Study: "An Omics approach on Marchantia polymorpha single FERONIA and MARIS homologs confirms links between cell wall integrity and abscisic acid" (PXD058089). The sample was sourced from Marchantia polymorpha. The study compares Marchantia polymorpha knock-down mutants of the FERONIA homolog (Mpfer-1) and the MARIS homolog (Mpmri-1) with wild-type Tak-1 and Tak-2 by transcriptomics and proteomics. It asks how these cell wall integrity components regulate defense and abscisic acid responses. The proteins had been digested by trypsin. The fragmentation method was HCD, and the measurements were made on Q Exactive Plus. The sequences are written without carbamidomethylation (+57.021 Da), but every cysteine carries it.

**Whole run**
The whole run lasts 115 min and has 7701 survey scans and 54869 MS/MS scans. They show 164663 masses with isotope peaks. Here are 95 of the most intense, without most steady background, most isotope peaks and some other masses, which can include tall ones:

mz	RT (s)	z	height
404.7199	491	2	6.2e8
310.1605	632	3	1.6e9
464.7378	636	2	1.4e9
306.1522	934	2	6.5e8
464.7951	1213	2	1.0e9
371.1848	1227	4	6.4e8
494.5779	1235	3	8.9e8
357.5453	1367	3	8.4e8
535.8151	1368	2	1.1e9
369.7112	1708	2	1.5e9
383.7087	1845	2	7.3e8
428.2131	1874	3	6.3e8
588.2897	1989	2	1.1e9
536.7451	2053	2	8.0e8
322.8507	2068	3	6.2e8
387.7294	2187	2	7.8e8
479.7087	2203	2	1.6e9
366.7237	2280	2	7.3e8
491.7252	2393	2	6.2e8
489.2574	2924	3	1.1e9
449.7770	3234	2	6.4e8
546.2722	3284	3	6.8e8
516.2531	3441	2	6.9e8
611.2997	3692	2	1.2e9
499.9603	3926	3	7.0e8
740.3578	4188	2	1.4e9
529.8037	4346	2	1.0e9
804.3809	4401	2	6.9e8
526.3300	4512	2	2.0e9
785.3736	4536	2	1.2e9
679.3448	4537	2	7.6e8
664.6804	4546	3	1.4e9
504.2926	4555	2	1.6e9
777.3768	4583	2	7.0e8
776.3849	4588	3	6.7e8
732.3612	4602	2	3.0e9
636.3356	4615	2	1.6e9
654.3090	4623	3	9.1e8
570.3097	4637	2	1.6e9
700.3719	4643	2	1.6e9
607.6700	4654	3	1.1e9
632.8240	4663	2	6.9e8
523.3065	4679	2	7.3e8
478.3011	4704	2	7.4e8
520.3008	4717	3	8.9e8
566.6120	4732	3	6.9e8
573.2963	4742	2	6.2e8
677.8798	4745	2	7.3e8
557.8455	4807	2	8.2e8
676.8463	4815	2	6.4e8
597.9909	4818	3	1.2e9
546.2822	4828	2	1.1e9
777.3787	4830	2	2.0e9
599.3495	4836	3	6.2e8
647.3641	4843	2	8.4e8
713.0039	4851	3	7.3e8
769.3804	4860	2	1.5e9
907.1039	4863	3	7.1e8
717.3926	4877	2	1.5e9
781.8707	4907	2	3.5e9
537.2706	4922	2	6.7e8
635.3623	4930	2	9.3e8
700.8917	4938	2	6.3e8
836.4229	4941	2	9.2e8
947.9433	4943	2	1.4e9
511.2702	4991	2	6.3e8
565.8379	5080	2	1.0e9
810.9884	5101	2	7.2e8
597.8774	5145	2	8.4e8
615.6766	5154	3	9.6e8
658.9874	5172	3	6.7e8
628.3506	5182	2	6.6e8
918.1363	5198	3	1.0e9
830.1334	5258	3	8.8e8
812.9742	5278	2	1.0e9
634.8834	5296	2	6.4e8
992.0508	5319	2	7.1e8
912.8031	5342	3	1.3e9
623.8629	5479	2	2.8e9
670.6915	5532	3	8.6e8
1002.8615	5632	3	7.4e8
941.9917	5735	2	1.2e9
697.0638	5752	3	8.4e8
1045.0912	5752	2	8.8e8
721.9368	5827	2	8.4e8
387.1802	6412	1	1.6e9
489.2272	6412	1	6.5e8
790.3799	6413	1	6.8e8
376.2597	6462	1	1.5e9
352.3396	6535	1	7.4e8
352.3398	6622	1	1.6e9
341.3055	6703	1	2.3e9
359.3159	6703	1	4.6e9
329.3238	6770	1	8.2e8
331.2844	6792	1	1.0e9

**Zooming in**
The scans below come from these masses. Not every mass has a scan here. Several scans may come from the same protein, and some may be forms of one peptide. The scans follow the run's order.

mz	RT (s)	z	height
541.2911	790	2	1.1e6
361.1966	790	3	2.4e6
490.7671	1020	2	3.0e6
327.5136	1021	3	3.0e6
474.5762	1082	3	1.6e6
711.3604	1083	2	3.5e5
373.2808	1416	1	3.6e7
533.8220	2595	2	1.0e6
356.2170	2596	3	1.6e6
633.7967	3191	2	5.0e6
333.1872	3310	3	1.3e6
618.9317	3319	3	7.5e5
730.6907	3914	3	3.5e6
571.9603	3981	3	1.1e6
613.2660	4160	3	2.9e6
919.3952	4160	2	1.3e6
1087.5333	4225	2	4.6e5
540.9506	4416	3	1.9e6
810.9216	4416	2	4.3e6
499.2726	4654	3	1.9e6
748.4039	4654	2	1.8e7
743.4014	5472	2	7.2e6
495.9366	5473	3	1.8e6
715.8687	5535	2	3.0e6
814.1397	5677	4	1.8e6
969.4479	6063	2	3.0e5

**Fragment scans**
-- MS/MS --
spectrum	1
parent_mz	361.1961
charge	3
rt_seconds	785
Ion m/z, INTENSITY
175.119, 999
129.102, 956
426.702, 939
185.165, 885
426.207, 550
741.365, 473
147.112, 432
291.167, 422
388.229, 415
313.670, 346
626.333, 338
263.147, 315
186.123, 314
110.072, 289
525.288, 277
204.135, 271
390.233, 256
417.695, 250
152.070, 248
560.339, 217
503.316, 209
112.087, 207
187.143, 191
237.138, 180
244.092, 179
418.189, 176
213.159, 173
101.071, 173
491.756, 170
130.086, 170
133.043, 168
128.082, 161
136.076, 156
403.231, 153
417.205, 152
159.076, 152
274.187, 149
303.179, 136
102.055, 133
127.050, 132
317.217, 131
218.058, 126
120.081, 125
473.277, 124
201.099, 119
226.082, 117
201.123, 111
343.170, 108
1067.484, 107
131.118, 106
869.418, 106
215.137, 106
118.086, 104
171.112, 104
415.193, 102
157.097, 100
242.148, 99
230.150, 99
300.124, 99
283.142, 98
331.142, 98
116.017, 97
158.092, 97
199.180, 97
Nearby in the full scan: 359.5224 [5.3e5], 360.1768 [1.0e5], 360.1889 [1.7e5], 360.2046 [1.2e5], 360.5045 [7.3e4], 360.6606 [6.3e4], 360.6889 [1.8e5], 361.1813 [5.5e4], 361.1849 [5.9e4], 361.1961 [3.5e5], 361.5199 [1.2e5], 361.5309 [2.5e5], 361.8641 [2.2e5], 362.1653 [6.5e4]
Fragment matches: 101.071 immonium Q; 110.072 immonium H; 112.087 immonium R-17; 158.092 y1-17; 175.119 y1; 185.165 a2; 213.159 b2; 242.148 int. IQ; 244.092 int. QD; 263.147 y4^2; 274.187 y2; 313.670 y5^2; 388.229 y3; 426.207 y7-18^2; 426.702 y7-17^2; 491.756 y8^2; 525.288 y4; 626.333 y5; 741.365 y6; 869.418 y7
Top candidate: VIQDTHNVR
ID confidence: firm, 99%
Source protein: Cleavage stimulation factor 50 kDa subunit (AXG93_2782s1190, A0A176WSP1)

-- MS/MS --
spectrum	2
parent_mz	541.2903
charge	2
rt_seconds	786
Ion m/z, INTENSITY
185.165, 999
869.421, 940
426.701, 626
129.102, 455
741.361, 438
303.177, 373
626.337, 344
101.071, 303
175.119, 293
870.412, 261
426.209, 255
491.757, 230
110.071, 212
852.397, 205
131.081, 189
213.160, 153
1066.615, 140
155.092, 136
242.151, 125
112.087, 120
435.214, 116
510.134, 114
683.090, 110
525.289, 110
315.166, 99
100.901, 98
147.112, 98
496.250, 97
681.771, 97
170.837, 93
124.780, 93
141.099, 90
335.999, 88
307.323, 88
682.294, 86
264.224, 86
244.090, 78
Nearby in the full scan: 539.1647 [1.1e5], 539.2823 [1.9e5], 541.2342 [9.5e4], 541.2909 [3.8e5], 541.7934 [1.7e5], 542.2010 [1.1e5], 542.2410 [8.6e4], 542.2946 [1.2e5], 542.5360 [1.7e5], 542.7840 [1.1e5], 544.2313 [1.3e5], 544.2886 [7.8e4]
Same neutral mass as scan 1, in a different charge state and at about the same time. The peaks in common include scan 1's b2, y1, y4, y5, y6, y7 and y8^2.
Fragment matches: 101.071 immonium Q; 110.071 immonium H; 112.087 immonium R-17; 175.119 y1; 185.165 a2; 213.160 b2; 242.151 int. IQ; 426.209 y7-18^2; 426.701 y7-17^2; 435.214 y7^2; 491.757 y8^2; 525.289 y4; 626.337 y5; 741.361 y6; 852.397 y7-17; 869.421 y7
Top candidate: VIQDTHNVR
ID confidence: firm, 99%
Source protein: Cleavage stimulation factor 50 kDa subunit (AXG93_2782s1190, A0A176WSP1)

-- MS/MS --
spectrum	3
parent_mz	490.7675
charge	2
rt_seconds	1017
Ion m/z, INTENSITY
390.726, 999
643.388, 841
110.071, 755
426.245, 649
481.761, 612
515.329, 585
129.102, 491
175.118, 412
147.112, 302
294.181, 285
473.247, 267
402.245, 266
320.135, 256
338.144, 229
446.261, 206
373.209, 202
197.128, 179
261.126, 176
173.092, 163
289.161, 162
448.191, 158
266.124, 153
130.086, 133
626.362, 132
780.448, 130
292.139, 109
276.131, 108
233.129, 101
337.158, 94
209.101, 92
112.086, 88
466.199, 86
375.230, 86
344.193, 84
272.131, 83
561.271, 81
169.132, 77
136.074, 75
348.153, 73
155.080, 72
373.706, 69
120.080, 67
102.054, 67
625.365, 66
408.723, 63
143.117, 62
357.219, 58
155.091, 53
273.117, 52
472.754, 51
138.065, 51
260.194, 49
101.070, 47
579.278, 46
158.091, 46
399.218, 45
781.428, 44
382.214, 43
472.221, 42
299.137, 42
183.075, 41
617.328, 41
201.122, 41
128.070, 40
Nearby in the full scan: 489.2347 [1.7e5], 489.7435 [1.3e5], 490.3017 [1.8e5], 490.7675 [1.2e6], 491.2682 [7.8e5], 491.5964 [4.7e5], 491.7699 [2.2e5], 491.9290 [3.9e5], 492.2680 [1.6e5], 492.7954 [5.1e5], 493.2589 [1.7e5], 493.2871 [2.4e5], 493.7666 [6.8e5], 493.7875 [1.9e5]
Fragment matches: 101.070 immonium Q; 102.054 a1; 110.071 immonium H; 112.086 immonium R-17; 158.091 y1-17; 173.092 a2; 175.118 y1; 183.075 b2-18; 209.101 int. AH; 266.124 int. HQ; 272.131 y2-17; 289.161 y2; 320.135 b3-18; 338.144 b3; 382.214 y6-17^2; 390.726 y6^2; 402.245 y3; 426.245 y7^2; 448.191 b4-18; 466.199 b4; 481.761 p-18^2; 515.329 y4; 561.271 b5-18; 626.362 y5-17; 643.388 y5; 780.448 y6
Top candidate: EAHQLINR
ID confidence: firm, 99%
Source protein: Uncharacterized protein (AXG93_3818s1330, A0A176VJM2)

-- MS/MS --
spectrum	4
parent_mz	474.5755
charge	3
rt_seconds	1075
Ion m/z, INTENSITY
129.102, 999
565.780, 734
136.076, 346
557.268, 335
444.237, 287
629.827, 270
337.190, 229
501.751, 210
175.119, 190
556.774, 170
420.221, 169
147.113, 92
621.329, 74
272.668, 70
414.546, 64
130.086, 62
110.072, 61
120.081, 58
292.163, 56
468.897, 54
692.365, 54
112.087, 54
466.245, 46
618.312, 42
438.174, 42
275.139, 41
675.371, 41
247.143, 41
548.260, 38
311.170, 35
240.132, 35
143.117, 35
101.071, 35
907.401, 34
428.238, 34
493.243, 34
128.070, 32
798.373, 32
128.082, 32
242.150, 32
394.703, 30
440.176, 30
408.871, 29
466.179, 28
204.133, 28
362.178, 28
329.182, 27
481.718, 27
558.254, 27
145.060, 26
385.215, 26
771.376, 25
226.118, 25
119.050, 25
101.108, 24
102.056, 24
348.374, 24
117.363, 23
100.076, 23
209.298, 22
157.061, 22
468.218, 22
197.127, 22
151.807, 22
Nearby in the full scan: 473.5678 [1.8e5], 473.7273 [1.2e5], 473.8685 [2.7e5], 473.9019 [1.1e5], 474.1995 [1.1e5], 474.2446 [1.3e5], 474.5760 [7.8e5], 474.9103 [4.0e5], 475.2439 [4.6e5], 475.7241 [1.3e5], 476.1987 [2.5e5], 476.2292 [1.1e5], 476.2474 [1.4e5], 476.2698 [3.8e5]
Fragment matches: 101.071 immonium Q; 101.108 immonium K; 102.056 immonium E; 112.087 immonium R-17; 136.076 immonium Y; 175.119 y1; 272.668 y4^2; 275.139 b2-17; 292.163 b2; 337.190 y5^2; 394.703 y6^2; 420.221 b3; 428.238 y3-17; 444.237 y7^2; 468.897 p-17^3; 501.751 y8^2; 556.774 y9-18^2; 557.268 y9-17^2; 565.780 y9^2; 629.827 y10^2; 771.376 y6-17
Top candidate: YKQDVDEVNRR
ID confidence: firm, 99%
Source protein: SM/Sec1-family protein (AXG93_3960s1440, A0A176VIM0)

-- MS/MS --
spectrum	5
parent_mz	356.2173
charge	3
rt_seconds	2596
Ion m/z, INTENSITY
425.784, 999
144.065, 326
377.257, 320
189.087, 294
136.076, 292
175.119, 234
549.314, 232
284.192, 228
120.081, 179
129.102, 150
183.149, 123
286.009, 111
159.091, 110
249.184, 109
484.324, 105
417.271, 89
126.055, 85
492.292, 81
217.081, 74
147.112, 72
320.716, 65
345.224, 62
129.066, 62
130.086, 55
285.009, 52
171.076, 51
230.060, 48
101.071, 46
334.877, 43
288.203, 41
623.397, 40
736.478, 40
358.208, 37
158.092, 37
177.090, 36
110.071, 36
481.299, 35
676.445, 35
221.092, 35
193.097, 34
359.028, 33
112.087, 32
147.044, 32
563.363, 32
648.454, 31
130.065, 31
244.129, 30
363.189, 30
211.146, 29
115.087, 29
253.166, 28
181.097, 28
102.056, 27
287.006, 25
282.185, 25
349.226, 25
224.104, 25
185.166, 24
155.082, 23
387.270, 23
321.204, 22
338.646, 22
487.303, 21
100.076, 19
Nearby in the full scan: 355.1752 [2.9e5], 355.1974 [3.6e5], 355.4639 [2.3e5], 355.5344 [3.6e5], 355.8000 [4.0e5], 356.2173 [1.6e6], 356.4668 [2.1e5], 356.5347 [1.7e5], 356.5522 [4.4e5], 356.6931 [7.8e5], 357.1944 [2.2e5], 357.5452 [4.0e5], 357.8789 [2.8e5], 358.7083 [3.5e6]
Fragment matches: 112.087 immonium R-17; 158.092 y1-17; 175.119 y1; 183.149 int. PI-28; 189.087 a2; 211.146 int. PI; 217.081 b2; 284.192 y7^3; 288.203 y2; 320.716 y5^2; 377.257 y6^2; 387.270 y3; 417.271 y7-17^2; 425.784 y7^2; 484.324 y4; 563.363 int. PIRPV; 623.397 y5-17; 676.445 int. PIRPVI; 736.478 y6-17
Top candidate: DTPIRPVIR
ID confidence: firm, 99%
Source protein: Cleavage stimulation factor 50 kDa subunit (AXG93_2782s1190, A0A176WSP1)

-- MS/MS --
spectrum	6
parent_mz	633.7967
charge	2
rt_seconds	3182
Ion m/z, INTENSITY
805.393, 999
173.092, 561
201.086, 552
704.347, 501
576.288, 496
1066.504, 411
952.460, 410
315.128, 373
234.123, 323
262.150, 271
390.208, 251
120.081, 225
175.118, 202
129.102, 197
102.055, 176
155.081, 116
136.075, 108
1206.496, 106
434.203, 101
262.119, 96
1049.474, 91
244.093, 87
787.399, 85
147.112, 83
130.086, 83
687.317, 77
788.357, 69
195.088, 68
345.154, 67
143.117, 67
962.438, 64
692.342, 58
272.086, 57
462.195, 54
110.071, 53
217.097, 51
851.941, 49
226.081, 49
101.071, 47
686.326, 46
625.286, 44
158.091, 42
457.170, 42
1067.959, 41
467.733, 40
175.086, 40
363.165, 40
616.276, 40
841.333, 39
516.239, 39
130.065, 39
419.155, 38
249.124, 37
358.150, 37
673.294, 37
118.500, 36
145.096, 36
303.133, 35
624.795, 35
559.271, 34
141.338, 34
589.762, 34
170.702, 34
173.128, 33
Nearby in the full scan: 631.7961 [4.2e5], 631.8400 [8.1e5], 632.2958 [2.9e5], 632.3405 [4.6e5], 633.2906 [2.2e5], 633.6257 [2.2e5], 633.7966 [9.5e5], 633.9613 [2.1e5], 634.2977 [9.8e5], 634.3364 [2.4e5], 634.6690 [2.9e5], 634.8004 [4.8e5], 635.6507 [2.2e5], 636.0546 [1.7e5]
Fragment matches: 101.071 immonium Q; 102.055 immonium E; 120.081 immonium F; 158.091 y1-17; 173.092 a2; 175.118 y1; 201.086 b2; 226.081 int. EN-18; 234.123 int. NF-28; 244.093 int. EN; 249.124 int. FT; 262.119 int. NF; 262.150 y2; 315.128 b3; 345.154 int. NFT-18; 363.165 int. NFT; 390.208 y3; 434.203 a4; 462.195 b4; 467.733 y7-18^2; 576.288 y4; 589.762 y9-17^2; 624.795 p-18^2; 625.286 p-17^2; 673.294 b6-18; 687.317 y5-17; 704.347 y5; 805.393 y6; 952.460 y7; 1049.474 y8-17; 1066.504 y8
Top candidate: AENFTQWQSR
ID confidence: firm, 99%
Source protein: Uncharacterized protein (AXG93_3818s1330, A0A176VJM2)

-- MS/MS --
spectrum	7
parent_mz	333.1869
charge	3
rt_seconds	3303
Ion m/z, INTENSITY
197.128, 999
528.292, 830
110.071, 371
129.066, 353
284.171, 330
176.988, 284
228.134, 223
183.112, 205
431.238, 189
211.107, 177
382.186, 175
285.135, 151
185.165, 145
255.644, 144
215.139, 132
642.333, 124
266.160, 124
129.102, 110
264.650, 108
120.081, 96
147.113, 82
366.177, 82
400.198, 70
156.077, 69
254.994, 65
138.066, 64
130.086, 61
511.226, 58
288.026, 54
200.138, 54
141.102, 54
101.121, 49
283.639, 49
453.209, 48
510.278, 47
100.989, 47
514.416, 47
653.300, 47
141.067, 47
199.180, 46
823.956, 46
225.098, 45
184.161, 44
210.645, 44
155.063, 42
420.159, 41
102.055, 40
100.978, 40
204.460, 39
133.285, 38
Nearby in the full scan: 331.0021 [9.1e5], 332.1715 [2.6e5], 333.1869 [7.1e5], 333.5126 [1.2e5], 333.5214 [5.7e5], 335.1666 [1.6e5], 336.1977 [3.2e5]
Fragment matches: 102.055 a1; 110.071 immonium H; 120.081 immonium F; 129.102 y1-18; 130.086 y1-17; 147.113 y1; 215.139 a2; 264.650 y4^2; 266.160 y2-18; 284.171 y2; 382.186 int. PFH; 431.238 y3; 510.278 y4-18; 528.292 y4; 642.333 y5
Top candidate: EILNPFHK
ID confidence: firm, 98%
Source protein: Uncharacterized protein (AXG93_3818s1330, A0A176VJM2)

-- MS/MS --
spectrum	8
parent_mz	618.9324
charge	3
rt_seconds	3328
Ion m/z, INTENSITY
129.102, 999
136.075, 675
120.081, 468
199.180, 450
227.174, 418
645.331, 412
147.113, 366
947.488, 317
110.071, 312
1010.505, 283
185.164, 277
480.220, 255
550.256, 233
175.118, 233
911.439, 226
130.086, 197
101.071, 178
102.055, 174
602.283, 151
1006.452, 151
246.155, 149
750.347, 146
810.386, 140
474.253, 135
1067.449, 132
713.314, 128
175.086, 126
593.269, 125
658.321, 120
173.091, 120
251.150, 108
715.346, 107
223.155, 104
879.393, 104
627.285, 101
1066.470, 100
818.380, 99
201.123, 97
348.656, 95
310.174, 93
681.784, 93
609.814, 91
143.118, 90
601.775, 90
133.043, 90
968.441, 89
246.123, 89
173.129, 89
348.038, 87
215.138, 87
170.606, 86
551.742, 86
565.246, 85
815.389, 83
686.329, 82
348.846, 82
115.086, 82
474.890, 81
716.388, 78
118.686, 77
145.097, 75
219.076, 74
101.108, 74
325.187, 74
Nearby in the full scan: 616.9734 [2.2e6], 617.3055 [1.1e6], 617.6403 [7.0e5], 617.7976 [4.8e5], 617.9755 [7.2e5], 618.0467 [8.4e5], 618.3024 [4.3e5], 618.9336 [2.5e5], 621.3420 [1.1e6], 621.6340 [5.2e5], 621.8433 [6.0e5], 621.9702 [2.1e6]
Fragment matches: 102.055 immonium E; 110.071 immonium H; 120.081 immonium F; 133.043 immonium C(cam); 175.118 y1; 223.155 a2; 246.155 y2; 251.150 b2; 480.220 b4; 627.285 b5; 750.347 y6; 815.389 y7-64; 879.393 y7; 1067.449 y9
Top candidate: HLDNFCSTEEDM[Oxidation]LAR isolated at M+1
ID confidence: good, 90%
Source protein: SM/Sec1-family protein (AXG93_3960s1440, A0A176VIM0)

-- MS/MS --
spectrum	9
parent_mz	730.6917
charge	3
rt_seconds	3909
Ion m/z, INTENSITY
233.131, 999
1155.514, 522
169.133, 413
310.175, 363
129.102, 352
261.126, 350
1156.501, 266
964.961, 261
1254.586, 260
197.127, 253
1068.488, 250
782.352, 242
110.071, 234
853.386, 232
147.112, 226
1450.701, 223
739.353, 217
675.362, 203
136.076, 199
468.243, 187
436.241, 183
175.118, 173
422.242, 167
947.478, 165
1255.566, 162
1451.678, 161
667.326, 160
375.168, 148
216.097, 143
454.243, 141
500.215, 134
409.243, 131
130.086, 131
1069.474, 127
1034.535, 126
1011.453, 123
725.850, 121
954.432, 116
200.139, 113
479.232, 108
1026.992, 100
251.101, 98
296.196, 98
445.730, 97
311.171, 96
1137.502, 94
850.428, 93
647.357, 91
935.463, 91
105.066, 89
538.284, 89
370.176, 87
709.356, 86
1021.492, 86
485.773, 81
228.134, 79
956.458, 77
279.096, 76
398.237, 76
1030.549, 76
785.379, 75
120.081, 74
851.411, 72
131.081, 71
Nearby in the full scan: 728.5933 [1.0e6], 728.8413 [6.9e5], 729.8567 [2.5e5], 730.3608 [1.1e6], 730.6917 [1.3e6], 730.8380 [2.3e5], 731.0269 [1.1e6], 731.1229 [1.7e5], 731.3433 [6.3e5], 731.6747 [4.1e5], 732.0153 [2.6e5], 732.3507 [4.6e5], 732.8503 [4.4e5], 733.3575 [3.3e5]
Fragment matches: 110.071 immonium H; 129.102 y1-18; 130.086 y1-17; 136.076 immonium Y; 147.112 y1; 197.127 b2-64; 200.139 int. LN-28; 216.097 int. GGT; 228.134 int. LN; 233.131 a2; 261.126 b2; 296.196 int. PVV; 310.175 y2; 311.171 b3-64; 370.176 b6^2; 375.168 b3; 409.243 y3; 468.243 b8^2; 479.232 int. NLNH; 538.284 y4; 667.326 y5; 725.850 y14^2; 739.353 b6; 782.352 y6; 785.379 y15-18^2; 851.411 y16^2; 853.386 y7; 935.463 b8; 954.432 y8; 956.458 y18-17^2; 964.961 y18^2; 1011.453 y9; 1021.492 y19^2; 1034.535 b9; 1068.488 y10; 1137.502 y11-18; 1155.514 y11; 1254.586 y12; 1450.701 y14
Top candidate: M[Oxidation]LNLNHPVVSGGTADEEVYK isolated at M+1
ID confidence: firm, 99%
Source protein: SM/Sec1-family protein (AXG93_3960s1440, A0A176VIM0)

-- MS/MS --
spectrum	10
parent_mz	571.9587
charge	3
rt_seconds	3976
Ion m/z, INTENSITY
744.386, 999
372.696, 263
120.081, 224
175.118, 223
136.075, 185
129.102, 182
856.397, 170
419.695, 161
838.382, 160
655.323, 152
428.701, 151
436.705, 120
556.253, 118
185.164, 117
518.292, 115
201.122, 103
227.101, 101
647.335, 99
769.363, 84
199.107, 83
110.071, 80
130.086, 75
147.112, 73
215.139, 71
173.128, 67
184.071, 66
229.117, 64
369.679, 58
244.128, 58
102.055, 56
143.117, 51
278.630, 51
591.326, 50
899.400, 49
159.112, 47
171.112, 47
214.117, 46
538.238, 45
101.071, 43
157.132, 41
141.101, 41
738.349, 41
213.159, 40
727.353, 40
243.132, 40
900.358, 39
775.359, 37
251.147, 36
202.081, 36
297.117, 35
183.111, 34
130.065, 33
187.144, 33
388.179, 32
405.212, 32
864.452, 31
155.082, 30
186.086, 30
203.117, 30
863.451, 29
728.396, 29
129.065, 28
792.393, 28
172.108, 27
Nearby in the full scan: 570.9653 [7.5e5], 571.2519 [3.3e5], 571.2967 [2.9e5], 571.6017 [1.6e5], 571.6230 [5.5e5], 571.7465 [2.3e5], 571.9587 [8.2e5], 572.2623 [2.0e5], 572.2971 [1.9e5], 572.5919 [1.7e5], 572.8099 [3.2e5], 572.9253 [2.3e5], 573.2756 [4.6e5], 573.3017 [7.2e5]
Fragment matches: 102.055 immonium E; 110.071 immonium H; 143.117 int. AV-28; 171.112 int. AV; 173.128 int. SL-28; 175.118 y1; 183.111 int. SL-18; 184.071 int. NS-18; 187.144 int. LT-28; 199.107 int. PE-28; 201.122 int. SL; 202.081 int. NS; 214.117 int. VN; 215.139 int. LT; 227.101 int. PE; 243.132 int. EL; 251.147 b2; 278.630 b5^2; 372.696 y6^2; 388.179 y3-17; 405.212 y3; 419.695 b8-18^2; 428.701 b8^2; 518.292 y4; 538.238 b5-18; 556.253 b5; 591.326 b6-64; 647.335 y5; 655.323 b6; 727.353 y6-17; 744.386 y6; 769.363 b7; 792.393 b8-64; 838.382 b8-18; 856.397 b8
Top candidate: HLM[Oxidation]SAVNSLPELTER isolated at M+1
ID confidence: firm, 98%
Source protein: SM/Sec1-family protein (AXG93_3960s1440, A0A176VIM0)

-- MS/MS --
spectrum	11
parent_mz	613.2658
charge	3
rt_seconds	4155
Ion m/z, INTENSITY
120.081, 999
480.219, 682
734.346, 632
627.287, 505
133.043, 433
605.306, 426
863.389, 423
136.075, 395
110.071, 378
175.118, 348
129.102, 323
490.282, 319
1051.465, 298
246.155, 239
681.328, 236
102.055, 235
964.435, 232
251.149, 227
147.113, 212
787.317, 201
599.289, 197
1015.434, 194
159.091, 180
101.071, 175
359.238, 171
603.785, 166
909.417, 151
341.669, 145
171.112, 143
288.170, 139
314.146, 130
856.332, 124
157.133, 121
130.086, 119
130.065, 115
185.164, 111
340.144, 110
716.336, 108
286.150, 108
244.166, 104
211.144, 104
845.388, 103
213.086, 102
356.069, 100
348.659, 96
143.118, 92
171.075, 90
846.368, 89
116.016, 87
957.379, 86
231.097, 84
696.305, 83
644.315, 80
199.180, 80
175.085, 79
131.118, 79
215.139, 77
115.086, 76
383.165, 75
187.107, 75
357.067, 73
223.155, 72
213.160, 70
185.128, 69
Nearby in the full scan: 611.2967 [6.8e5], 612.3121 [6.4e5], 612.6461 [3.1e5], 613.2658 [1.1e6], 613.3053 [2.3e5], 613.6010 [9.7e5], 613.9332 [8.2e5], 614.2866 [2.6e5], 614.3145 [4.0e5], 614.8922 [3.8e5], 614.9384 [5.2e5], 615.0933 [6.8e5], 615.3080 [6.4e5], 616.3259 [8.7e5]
Fragment matches: 102.055 immonium E; 110.071 immonium H; 120.081 immonium F; 133.043 immonium C(cam); 157.133 int. LA-28; 175.118 y1; 185.128 int. LA; 213.086 int. TE-18; 223.155 a2; 231.097 int. TE; 246.155 y2; 251.149 b2; 314.146 b5^2; 359.238 y3; 480.219 b4; 490.282 y4; 599.289 a5; 605.306 y5; 627.287 b5; 716.336 y6-18; 734.346 y6; 787.317 b6; 846.368 y7-17; 856.332 b7-18; 863.389 y7; 957.379 b8-18; 964.435 y8; 1051.465 y9
Top candidate: HLDNFCSTEEDMLAR
ID confidence: firm, 99%
Source protein: SM/Sec1-family protein (AXG93_3960s1440, A0A176VIM0)

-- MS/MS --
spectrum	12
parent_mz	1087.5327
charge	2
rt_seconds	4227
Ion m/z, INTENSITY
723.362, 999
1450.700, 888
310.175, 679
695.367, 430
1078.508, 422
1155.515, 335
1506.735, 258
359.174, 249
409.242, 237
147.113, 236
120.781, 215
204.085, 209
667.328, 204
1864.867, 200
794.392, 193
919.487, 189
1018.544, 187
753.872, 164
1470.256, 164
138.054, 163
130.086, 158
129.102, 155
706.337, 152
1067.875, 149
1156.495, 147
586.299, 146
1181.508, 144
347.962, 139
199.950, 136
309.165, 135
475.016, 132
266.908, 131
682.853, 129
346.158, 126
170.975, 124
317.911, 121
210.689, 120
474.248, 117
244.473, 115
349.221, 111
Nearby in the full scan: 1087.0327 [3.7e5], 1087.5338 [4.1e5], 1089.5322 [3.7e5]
Fragment matches: 129.102 y1-18; 130.086 y1-17; 147.113 y1; 310.175 y2; 359.174 b3; 409.242 y3; 586.299 b5; 667.328 y5; 695.367 a6; 706.337 b6-17; 723.362 b6; 753.872 b15^2; 794.392 y15^2; 919.487 b8; 1018.544 b9; 1078.508 p-17^2; 1155.515 y11; 1450.700 y14; 1506.735 b15
Top candidate: MLNLNHPVVSGGTADEEVYK isolated at M+1
ID confidence: good, 90%
Source protein: SM/Sec1-family protein (AXG93_3960s1440, A0A176VIM0)

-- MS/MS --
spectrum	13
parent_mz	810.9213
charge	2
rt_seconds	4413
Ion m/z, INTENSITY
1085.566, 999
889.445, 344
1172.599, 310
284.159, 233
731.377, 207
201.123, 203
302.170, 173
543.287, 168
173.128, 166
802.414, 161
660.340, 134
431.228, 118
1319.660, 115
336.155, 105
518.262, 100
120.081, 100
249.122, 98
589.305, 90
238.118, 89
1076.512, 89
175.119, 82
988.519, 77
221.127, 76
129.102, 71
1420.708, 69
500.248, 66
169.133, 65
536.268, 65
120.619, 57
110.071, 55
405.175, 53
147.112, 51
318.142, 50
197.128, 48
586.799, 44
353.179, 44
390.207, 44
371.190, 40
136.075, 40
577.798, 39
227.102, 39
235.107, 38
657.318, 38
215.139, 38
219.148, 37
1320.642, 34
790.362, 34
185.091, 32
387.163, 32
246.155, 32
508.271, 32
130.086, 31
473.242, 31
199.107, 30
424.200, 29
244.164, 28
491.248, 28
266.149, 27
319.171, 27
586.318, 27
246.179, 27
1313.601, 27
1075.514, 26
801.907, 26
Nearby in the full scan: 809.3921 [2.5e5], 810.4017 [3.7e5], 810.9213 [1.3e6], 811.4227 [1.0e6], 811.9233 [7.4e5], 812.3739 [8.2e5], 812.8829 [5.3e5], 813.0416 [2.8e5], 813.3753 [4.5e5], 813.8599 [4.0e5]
Fragment matches: 120.081 immonium F; 169.133 int. PV-28; 173.128 a2; 175.119 y1; 185.091 int. SP; 197.128 int. PV; 201.123 b2; 215.139 int. IT; 221.127 int. TF-28; 235.107 int. FS; 249.122 int. TF; 284.159 b3-18; 302.170 b3; 318.142 int. TFS-18; 319.171 y3; 336.155 int. TFS; 371.190 int. SPVS; 390.207 y4; 431.228 b4-18; 508.271 a5; 518.262 y5; 536.268 b5; 543.287 y12^2; 577.798 y13-18^2; 586.799 y13^2; 589.305 y6; 660.340 y7; 731.377 y8; 801.907 p-18^2; 802.414 y9; 889.445 y10; 988.519 y11; 1085.566 y12; 1172.599 y13; 1319.660 y14; 1420.708 y15
Top candidate: SITFSPVSAAAAQAGSR
ID confidence: firm, 99%
Source protein: SM/Sec1-family protein (AXG93_3960s1440, A0A176VIM0)

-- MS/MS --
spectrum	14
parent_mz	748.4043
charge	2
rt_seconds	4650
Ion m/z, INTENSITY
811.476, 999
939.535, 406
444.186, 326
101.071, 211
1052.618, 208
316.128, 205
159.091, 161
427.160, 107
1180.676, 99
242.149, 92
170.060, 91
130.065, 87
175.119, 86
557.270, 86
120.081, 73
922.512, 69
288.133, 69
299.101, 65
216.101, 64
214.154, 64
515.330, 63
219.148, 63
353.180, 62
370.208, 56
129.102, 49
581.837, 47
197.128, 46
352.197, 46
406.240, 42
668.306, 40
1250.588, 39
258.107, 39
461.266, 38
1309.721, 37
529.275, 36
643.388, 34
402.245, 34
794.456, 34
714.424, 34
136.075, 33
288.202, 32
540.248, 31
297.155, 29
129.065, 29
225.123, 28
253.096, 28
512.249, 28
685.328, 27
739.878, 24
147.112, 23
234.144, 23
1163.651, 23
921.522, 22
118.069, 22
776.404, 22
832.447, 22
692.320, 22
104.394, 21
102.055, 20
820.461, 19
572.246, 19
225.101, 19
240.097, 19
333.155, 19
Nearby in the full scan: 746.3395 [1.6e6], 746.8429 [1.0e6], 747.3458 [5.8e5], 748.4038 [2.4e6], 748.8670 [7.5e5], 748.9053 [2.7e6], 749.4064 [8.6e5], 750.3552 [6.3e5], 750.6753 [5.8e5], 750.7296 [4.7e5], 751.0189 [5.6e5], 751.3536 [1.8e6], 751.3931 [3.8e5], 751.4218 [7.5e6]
Fragment matches: 101.071 immonium Q; 102.055 immonium E; 159.091 immonium W; 175.119 y1; 214.154 int. QI-28; 240.097 int. EQ-18; 242.149 int. QI; 258.107 int. EQ; 288.133 a2; 288.202 y2; 297.155 int. QPA; 316.128 b2; 370.208 int. QIQ; 402.245 y3; 406.240 y7^2; 427.160 b3-17; 444.186 b3; 515.330 y4; 529.275 a4; 540.248 b4-17; 557.270 b4; 643.388 y5; 668.306 b5-17; 685.328 b5; 714.424 y6; 794.456 y7-17; 811.476 y7; 922.512 y8-17; 939.535 y8; 1052.618 y9; 1163.651 y10-17; 1180.676 y10; 1309.721 y11
Top candidate: WEQIQPAQLNLR
ID confidence: firm, 99%
Source protein: Uncharacterized protein (AXG93_3818s1330, A0A176VJM2)

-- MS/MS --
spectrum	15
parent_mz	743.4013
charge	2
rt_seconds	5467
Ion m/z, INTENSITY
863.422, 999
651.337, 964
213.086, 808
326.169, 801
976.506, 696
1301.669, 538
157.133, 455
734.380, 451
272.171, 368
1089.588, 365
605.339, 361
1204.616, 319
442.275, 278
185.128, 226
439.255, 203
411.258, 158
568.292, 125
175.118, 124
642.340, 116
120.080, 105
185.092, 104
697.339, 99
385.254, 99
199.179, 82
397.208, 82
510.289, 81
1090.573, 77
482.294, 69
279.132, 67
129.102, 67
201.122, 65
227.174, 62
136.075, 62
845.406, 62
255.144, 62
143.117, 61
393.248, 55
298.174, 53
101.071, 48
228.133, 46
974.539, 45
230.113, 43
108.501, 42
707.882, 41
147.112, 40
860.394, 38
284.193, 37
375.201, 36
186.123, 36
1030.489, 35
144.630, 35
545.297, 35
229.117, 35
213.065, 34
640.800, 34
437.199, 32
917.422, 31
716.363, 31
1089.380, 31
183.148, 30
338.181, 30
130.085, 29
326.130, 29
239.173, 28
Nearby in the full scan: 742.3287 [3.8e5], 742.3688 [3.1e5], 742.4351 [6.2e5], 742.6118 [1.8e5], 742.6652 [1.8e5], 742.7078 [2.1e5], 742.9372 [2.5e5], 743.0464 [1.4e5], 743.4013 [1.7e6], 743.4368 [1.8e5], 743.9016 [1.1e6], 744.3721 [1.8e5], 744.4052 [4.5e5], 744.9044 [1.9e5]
Fragment matches: 136.075 immonium Y; 157.133 a2; 175.118 y1; 185.092 int. PD-28; 185.128 b2; 199.179 int. LL-28; 201.122 int. DL-28; 213.086 int. PD; 227.174 int. LL; 229.117 int. DL; 255.144 y2-17; 272.171 y2; 326.169 int. LPD; 385.254 y3; 397.208 b4; 439.255 int. LPDL; 442.275 y4; 482.294 a5; 510.289 b5; 545.297 y9^2; 568.292 int. PDLLE; 605.339 y5; 651.337 y11^2; 697.339 int. PDLLEE; 707.882 y12^2; 716.363 y6-18; 734.380 y6; 845.406 y7-18; 863.422 y7; 976.506 y8; 1089.588 y9; 1204.616 y10; 1301.669 y11
Top candidate: ALPDLLEEYGLPR
ID confidence: firm, 99%
Source protein: DUF538 family protein (AXG93_4794s1280, A0A176VI96)

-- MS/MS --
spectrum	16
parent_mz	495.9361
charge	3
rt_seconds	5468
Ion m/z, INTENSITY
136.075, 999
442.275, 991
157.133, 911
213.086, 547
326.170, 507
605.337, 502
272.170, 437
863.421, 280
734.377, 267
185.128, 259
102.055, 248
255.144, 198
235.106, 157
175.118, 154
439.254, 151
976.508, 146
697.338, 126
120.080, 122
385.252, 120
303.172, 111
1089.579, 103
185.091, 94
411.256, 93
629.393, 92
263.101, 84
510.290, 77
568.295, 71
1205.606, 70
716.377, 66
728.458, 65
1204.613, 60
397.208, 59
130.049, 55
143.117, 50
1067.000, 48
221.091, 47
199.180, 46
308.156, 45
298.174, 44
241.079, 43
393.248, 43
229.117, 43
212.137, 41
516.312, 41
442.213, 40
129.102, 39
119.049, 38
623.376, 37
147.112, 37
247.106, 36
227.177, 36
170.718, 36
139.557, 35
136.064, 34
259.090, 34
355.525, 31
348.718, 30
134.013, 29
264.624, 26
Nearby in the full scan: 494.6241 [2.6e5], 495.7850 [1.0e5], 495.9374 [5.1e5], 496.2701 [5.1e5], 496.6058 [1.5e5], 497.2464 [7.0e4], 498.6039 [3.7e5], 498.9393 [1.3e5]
The same neutral mass as scan 15, at another charge and at about the same time. Recurring here: scan 15's y3, y4, y5, y6, y7, y8, y9 and y10.
Fragment matches: 102.055 immonium E; 136.075 immonium Y; 157.133 a2; 175.118 y1; 185.091 int. PD-28; 185.128 b2; 213.086 int. PD; 221.091 int. YG; 229.117 int. DL; 241.079 int. EE-18; 255.144 y2-17; 259.090 int. EE; 272.170 y2; 303.172 y5^2; 326.170 int. LPD; 385.252 y3; 397.208 b4; 439.254 int. LPDL; 442.275 y4; 510.290 b5; 568.295 int. PDLLE; 605.337 y5; 623.376 b6; 697.338 int. PDLLEE; 716.377 y6-18; 734.377 y6; 863.421 y7; 976.508 y8; 1089.579 y9; 1204.613 y10; 1205.606 y10 M+1
Top candidate: ALPDLLEEYGLPR
ID confidence: firm, 99%
Source protein: DUF538 family protein (AXG93_4794s1280, A0A176VI96)

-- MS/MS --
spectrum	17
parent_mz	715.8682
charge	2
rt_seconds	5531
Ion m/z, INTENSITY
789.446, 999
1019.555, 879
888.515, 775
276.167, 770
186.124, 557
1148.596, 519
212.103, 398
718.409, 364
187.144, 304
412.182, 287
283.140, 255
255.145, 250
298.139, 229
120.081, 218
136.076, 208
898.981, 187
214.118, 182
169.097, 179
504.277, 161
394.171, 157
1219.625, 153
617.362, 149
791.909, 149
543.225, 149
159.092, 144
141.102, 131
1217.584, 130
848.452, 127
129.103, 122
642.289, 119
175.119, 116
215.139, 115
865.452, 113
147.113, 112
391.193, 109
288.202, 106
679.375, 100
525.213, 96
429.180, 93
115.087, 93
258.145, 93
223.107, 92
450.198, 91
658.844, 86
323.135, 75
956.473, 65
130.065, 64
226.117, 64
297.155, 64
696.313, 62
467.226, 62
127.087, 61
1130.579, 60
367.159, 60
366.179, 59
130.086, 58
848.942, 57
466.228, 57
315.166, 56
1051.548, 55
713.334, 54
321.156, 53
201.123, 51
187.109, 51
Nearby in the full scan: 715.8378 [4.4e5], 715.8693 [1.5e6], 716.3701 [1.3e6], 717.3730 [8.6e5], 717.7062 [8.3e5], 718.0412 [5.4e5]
Fragment matches: 141.102 int. PA-28; 169.097 int. PA; 175.119 y1; 187.144 int. TL-28; 212.103 b3; 215.139 int. TL; 226.117 int. GPA; 255.145 a4; 276.167 y2; 283.140 b4; 298.139 int. PAE; 391.193 y3; 394.171 b5-18; 412.182 b5; 429.180 int. PAEM; 504.277 y4; 525.213 b6-18; 543.225 b6; 617.362 y5; 642.289 b7; 658.844 y12^2; 713.334 b8; 718.409 y6; 789.446 y7; 888.515 y8; 1019.555 y9; 1130.579 y10-18; 1148.596 y10; 1219.625 y11
Top candidate: GGPAEMVATLLDTR
ID confidence: firm, 99%
Source protein: SM/Sec1-family protein (AXG93_3960s1440, A0A176VIM0)

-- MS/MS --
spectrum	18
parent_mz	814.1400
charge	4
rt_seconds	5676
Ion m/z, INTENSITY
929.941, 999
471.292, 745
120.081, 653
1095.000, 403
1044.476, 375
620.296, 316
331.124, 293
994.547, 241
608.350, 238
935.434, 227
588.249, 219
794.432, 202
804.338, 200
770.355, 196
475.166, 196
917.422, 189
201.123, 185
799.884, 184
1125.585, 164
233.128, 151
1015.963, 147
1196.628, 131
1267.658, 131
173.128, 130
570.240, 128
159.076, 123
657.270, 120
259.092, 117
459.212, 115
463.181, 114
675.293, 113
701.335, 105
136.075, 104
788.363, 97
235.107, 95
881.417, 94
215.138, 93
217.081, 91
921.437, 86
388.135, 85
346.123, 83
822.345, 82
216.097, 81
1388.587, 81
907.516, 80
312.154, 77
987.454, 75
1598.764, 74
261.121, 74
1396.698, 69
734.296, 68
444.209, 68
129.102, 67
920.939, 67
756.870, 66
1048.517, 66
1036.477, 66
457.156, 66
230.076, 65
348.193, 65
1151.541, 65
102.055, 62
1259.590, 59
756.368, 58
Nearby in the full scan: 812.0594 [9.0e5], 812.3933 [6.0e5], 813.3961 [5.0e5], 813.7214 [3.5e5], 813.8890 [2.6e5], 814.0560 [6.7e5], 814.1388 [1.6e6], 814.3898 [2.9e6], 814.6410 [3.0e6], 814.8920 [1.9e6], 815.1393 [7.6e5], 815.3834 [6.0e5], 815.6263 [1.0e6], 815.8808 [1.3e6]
Fragment matches: none
Top candidate: unassigned

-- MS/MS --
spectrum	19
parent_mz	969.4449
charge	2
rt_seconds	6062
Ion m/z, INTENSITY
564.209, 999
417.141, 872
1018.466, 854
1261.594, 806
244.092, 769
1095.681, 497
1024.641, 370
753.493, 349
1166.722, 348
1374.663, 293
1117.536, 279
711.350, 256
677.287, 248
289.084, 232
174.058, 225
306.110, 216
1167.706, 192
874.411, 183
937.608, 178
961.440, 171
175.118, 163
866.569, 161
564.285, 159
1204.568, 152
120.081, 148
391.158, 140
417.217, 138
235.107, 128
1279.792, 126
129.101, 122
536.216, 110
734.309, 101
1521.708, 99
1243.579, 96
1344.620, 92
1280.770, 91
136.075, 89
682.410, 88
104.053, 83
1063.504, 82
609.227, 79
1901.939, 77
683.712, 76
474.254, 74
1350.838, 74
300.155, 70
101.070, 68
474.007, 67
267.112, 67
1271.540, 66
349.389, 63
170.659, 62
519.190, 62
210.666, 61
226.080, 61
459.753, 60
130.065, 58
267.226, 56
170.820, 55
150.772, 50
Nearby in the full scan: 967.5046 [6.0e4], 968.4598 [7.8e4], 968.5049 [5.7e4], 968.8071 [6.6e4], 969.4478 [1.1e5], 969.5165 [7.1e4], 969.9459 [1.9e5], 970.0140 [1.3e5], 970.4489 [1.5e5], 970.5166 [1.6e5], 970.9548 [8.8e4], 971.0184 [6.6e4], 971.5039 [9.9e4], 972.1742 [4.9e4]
Fragment matches: 101.070 immonium Q; 104.053 immonium M; 120.081 immonium F; 136.075 immonium Y; 174.058 b1; 175.118 y1; 244.092 int. DQ; 289.084 b2; 391.158 int. DQF; 417.141 b3; 417.217 y3; 536.216 a4; 564.209 b4; 564.285 y4; 677.287 b5; 711.350 y5; 734.309 b6; 874.411 y6; 961.440 y7; 1018.466 y8; 1117.536 y9; 1204.568 y10; 1243.579 y11-18; 1261.594 y11; 1374.663 y12
Top candidate: [Acetyl]-MDQFLGSVGSYFFNQR
ID confidence: firm, 99%
Source protein: DUF538 family protein (AXG93_4794s1280, A0A176VI96)

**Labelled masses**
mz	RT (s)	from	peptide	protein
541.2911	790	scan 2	VIQDTHNVR	Cleavage stimulation factor 50 kDa subunit (A0A176WSP1)
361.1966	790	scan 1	VIQDTHNVR	Cleavage stimulation factor 50 kDa subunit (A0A176WSP1)
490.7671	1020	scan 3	EAHQLINR	Uncharacterized protein (A0A176VJM2)
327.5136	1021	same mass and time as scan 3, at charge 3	EAHQLINR	Uncharacterized protein (A0A176VJM2)
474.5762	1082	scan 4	YKQDVDEVNRR	SM/Sec1-family protein (A0A176VIM0)
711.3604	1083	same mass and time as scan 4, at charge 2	YKQDVDEVNRR	SM/Sec1-family protein (A0A176VIM0)
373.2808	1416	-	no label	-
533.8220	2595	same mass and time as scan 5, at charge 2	DTPIRPVIR	Cleavage stimulation factor 50 kDa subunit (A0A176WSP1)
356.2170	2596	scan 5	DTPIRPVIR	Cleavage stimulation factor 50 kDa subunit (A0A176WSP1)
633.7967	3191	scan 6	AENFTQWQSR	Uncharacterized protein (A0A176VJM2)
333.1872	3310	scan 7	EILNPFHK	Uncharacterized protein (A0A176VJM2)
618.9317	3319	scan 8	HLDNFCSTEEDM[Oxidation]LAR isolated at M+1	SM/Sec1-family protein (A0A176VIM0)
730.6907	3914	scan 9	M[Oxidation]LNLNHPVVSGGTADEEVYK isolated at M+1	SM/Sec1-family protein (A0A176VIM0)
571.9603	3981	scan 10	HLM[Oxidation]SAVNSLPELTER isolated at M+1	SM/Sec1-family protein (A0A176VIM0)
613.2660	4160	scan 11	HLDNFCSTEEDMLAR	SM/Sec1-family protein (A0A176VIM0)
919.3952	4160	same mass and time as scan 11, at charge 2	HLDNFCSTEEDMLAR	SM/Sec1-family protein (A0A176VIM0)
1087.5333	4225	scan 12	MLNLNHPVVSGGTADEEVYK isolated at M+1	SM/Sec1-family protein (A0A176VIM0)
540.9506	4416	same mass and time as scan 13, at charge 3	SITFSPVSAAAAQAGSR	SM/Sec1-family protein (A0A176VIM0)
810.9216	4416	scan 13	SITFSPVSAAAAQAGSR	SM/Sec1-family protein (A0A176VIM0)
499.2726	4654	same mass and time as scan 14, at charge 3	WEQIQPAQLNLR	Uncharacterized protein (A0A176VJM2)
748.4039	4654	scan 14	WEQIQPAQLNLR	Uncharacterized protein (A0A176VJM2)
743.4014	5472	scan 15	ALPDLLEEYGLPR	DUF538 family protein (A0A176VI96)
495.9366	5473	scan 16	ALPDLLEEYGLPR	DUF538 family protein (A0A176VI96)
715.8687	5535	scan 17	GGPAEMVATLLDTR	SM/Sec1-family protein (A0A176VIM0)
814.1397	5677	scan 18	no label	-
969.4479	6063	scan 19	[Acetyl]-MDQFLGSVGSYFFNQR	DUF538 family protein (A0A176VI96)

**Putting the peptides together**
- Scans 1, 2 and 5: 2 peptides of Cleavage stimulation factor 50 kDa subunit (AXG93_2782s1190, A0A176WSP1). These scans cover residues 171-179 and 225-233 of its 438 residues.
- Scans 3, 6, 7 and 14: 4 peptides of Uncharacterized protein (AXG93_3818s1330, A0A176VJM2). These scans cover residues 322-329, 487-498, 610-619 and 640-647 of its 727 residues.
- Scans 4, 8, 9, 10, 11, 12, 13 and 17: 6 peptides of SM/Sec1-family protein (AXG93_3960s1440, A0A176VIM0). These scans cover residues 141-160, 327-340, 452-462, 482-496, 518-532 and 597-613 of its 745 residues.
- Scans 15, 16 and 19: 2 peptides of DUF538 family protein (AXG93_4794s1280, A0A176VI96). These scans cover residues 1-16 and 49-61 of its 170 residues.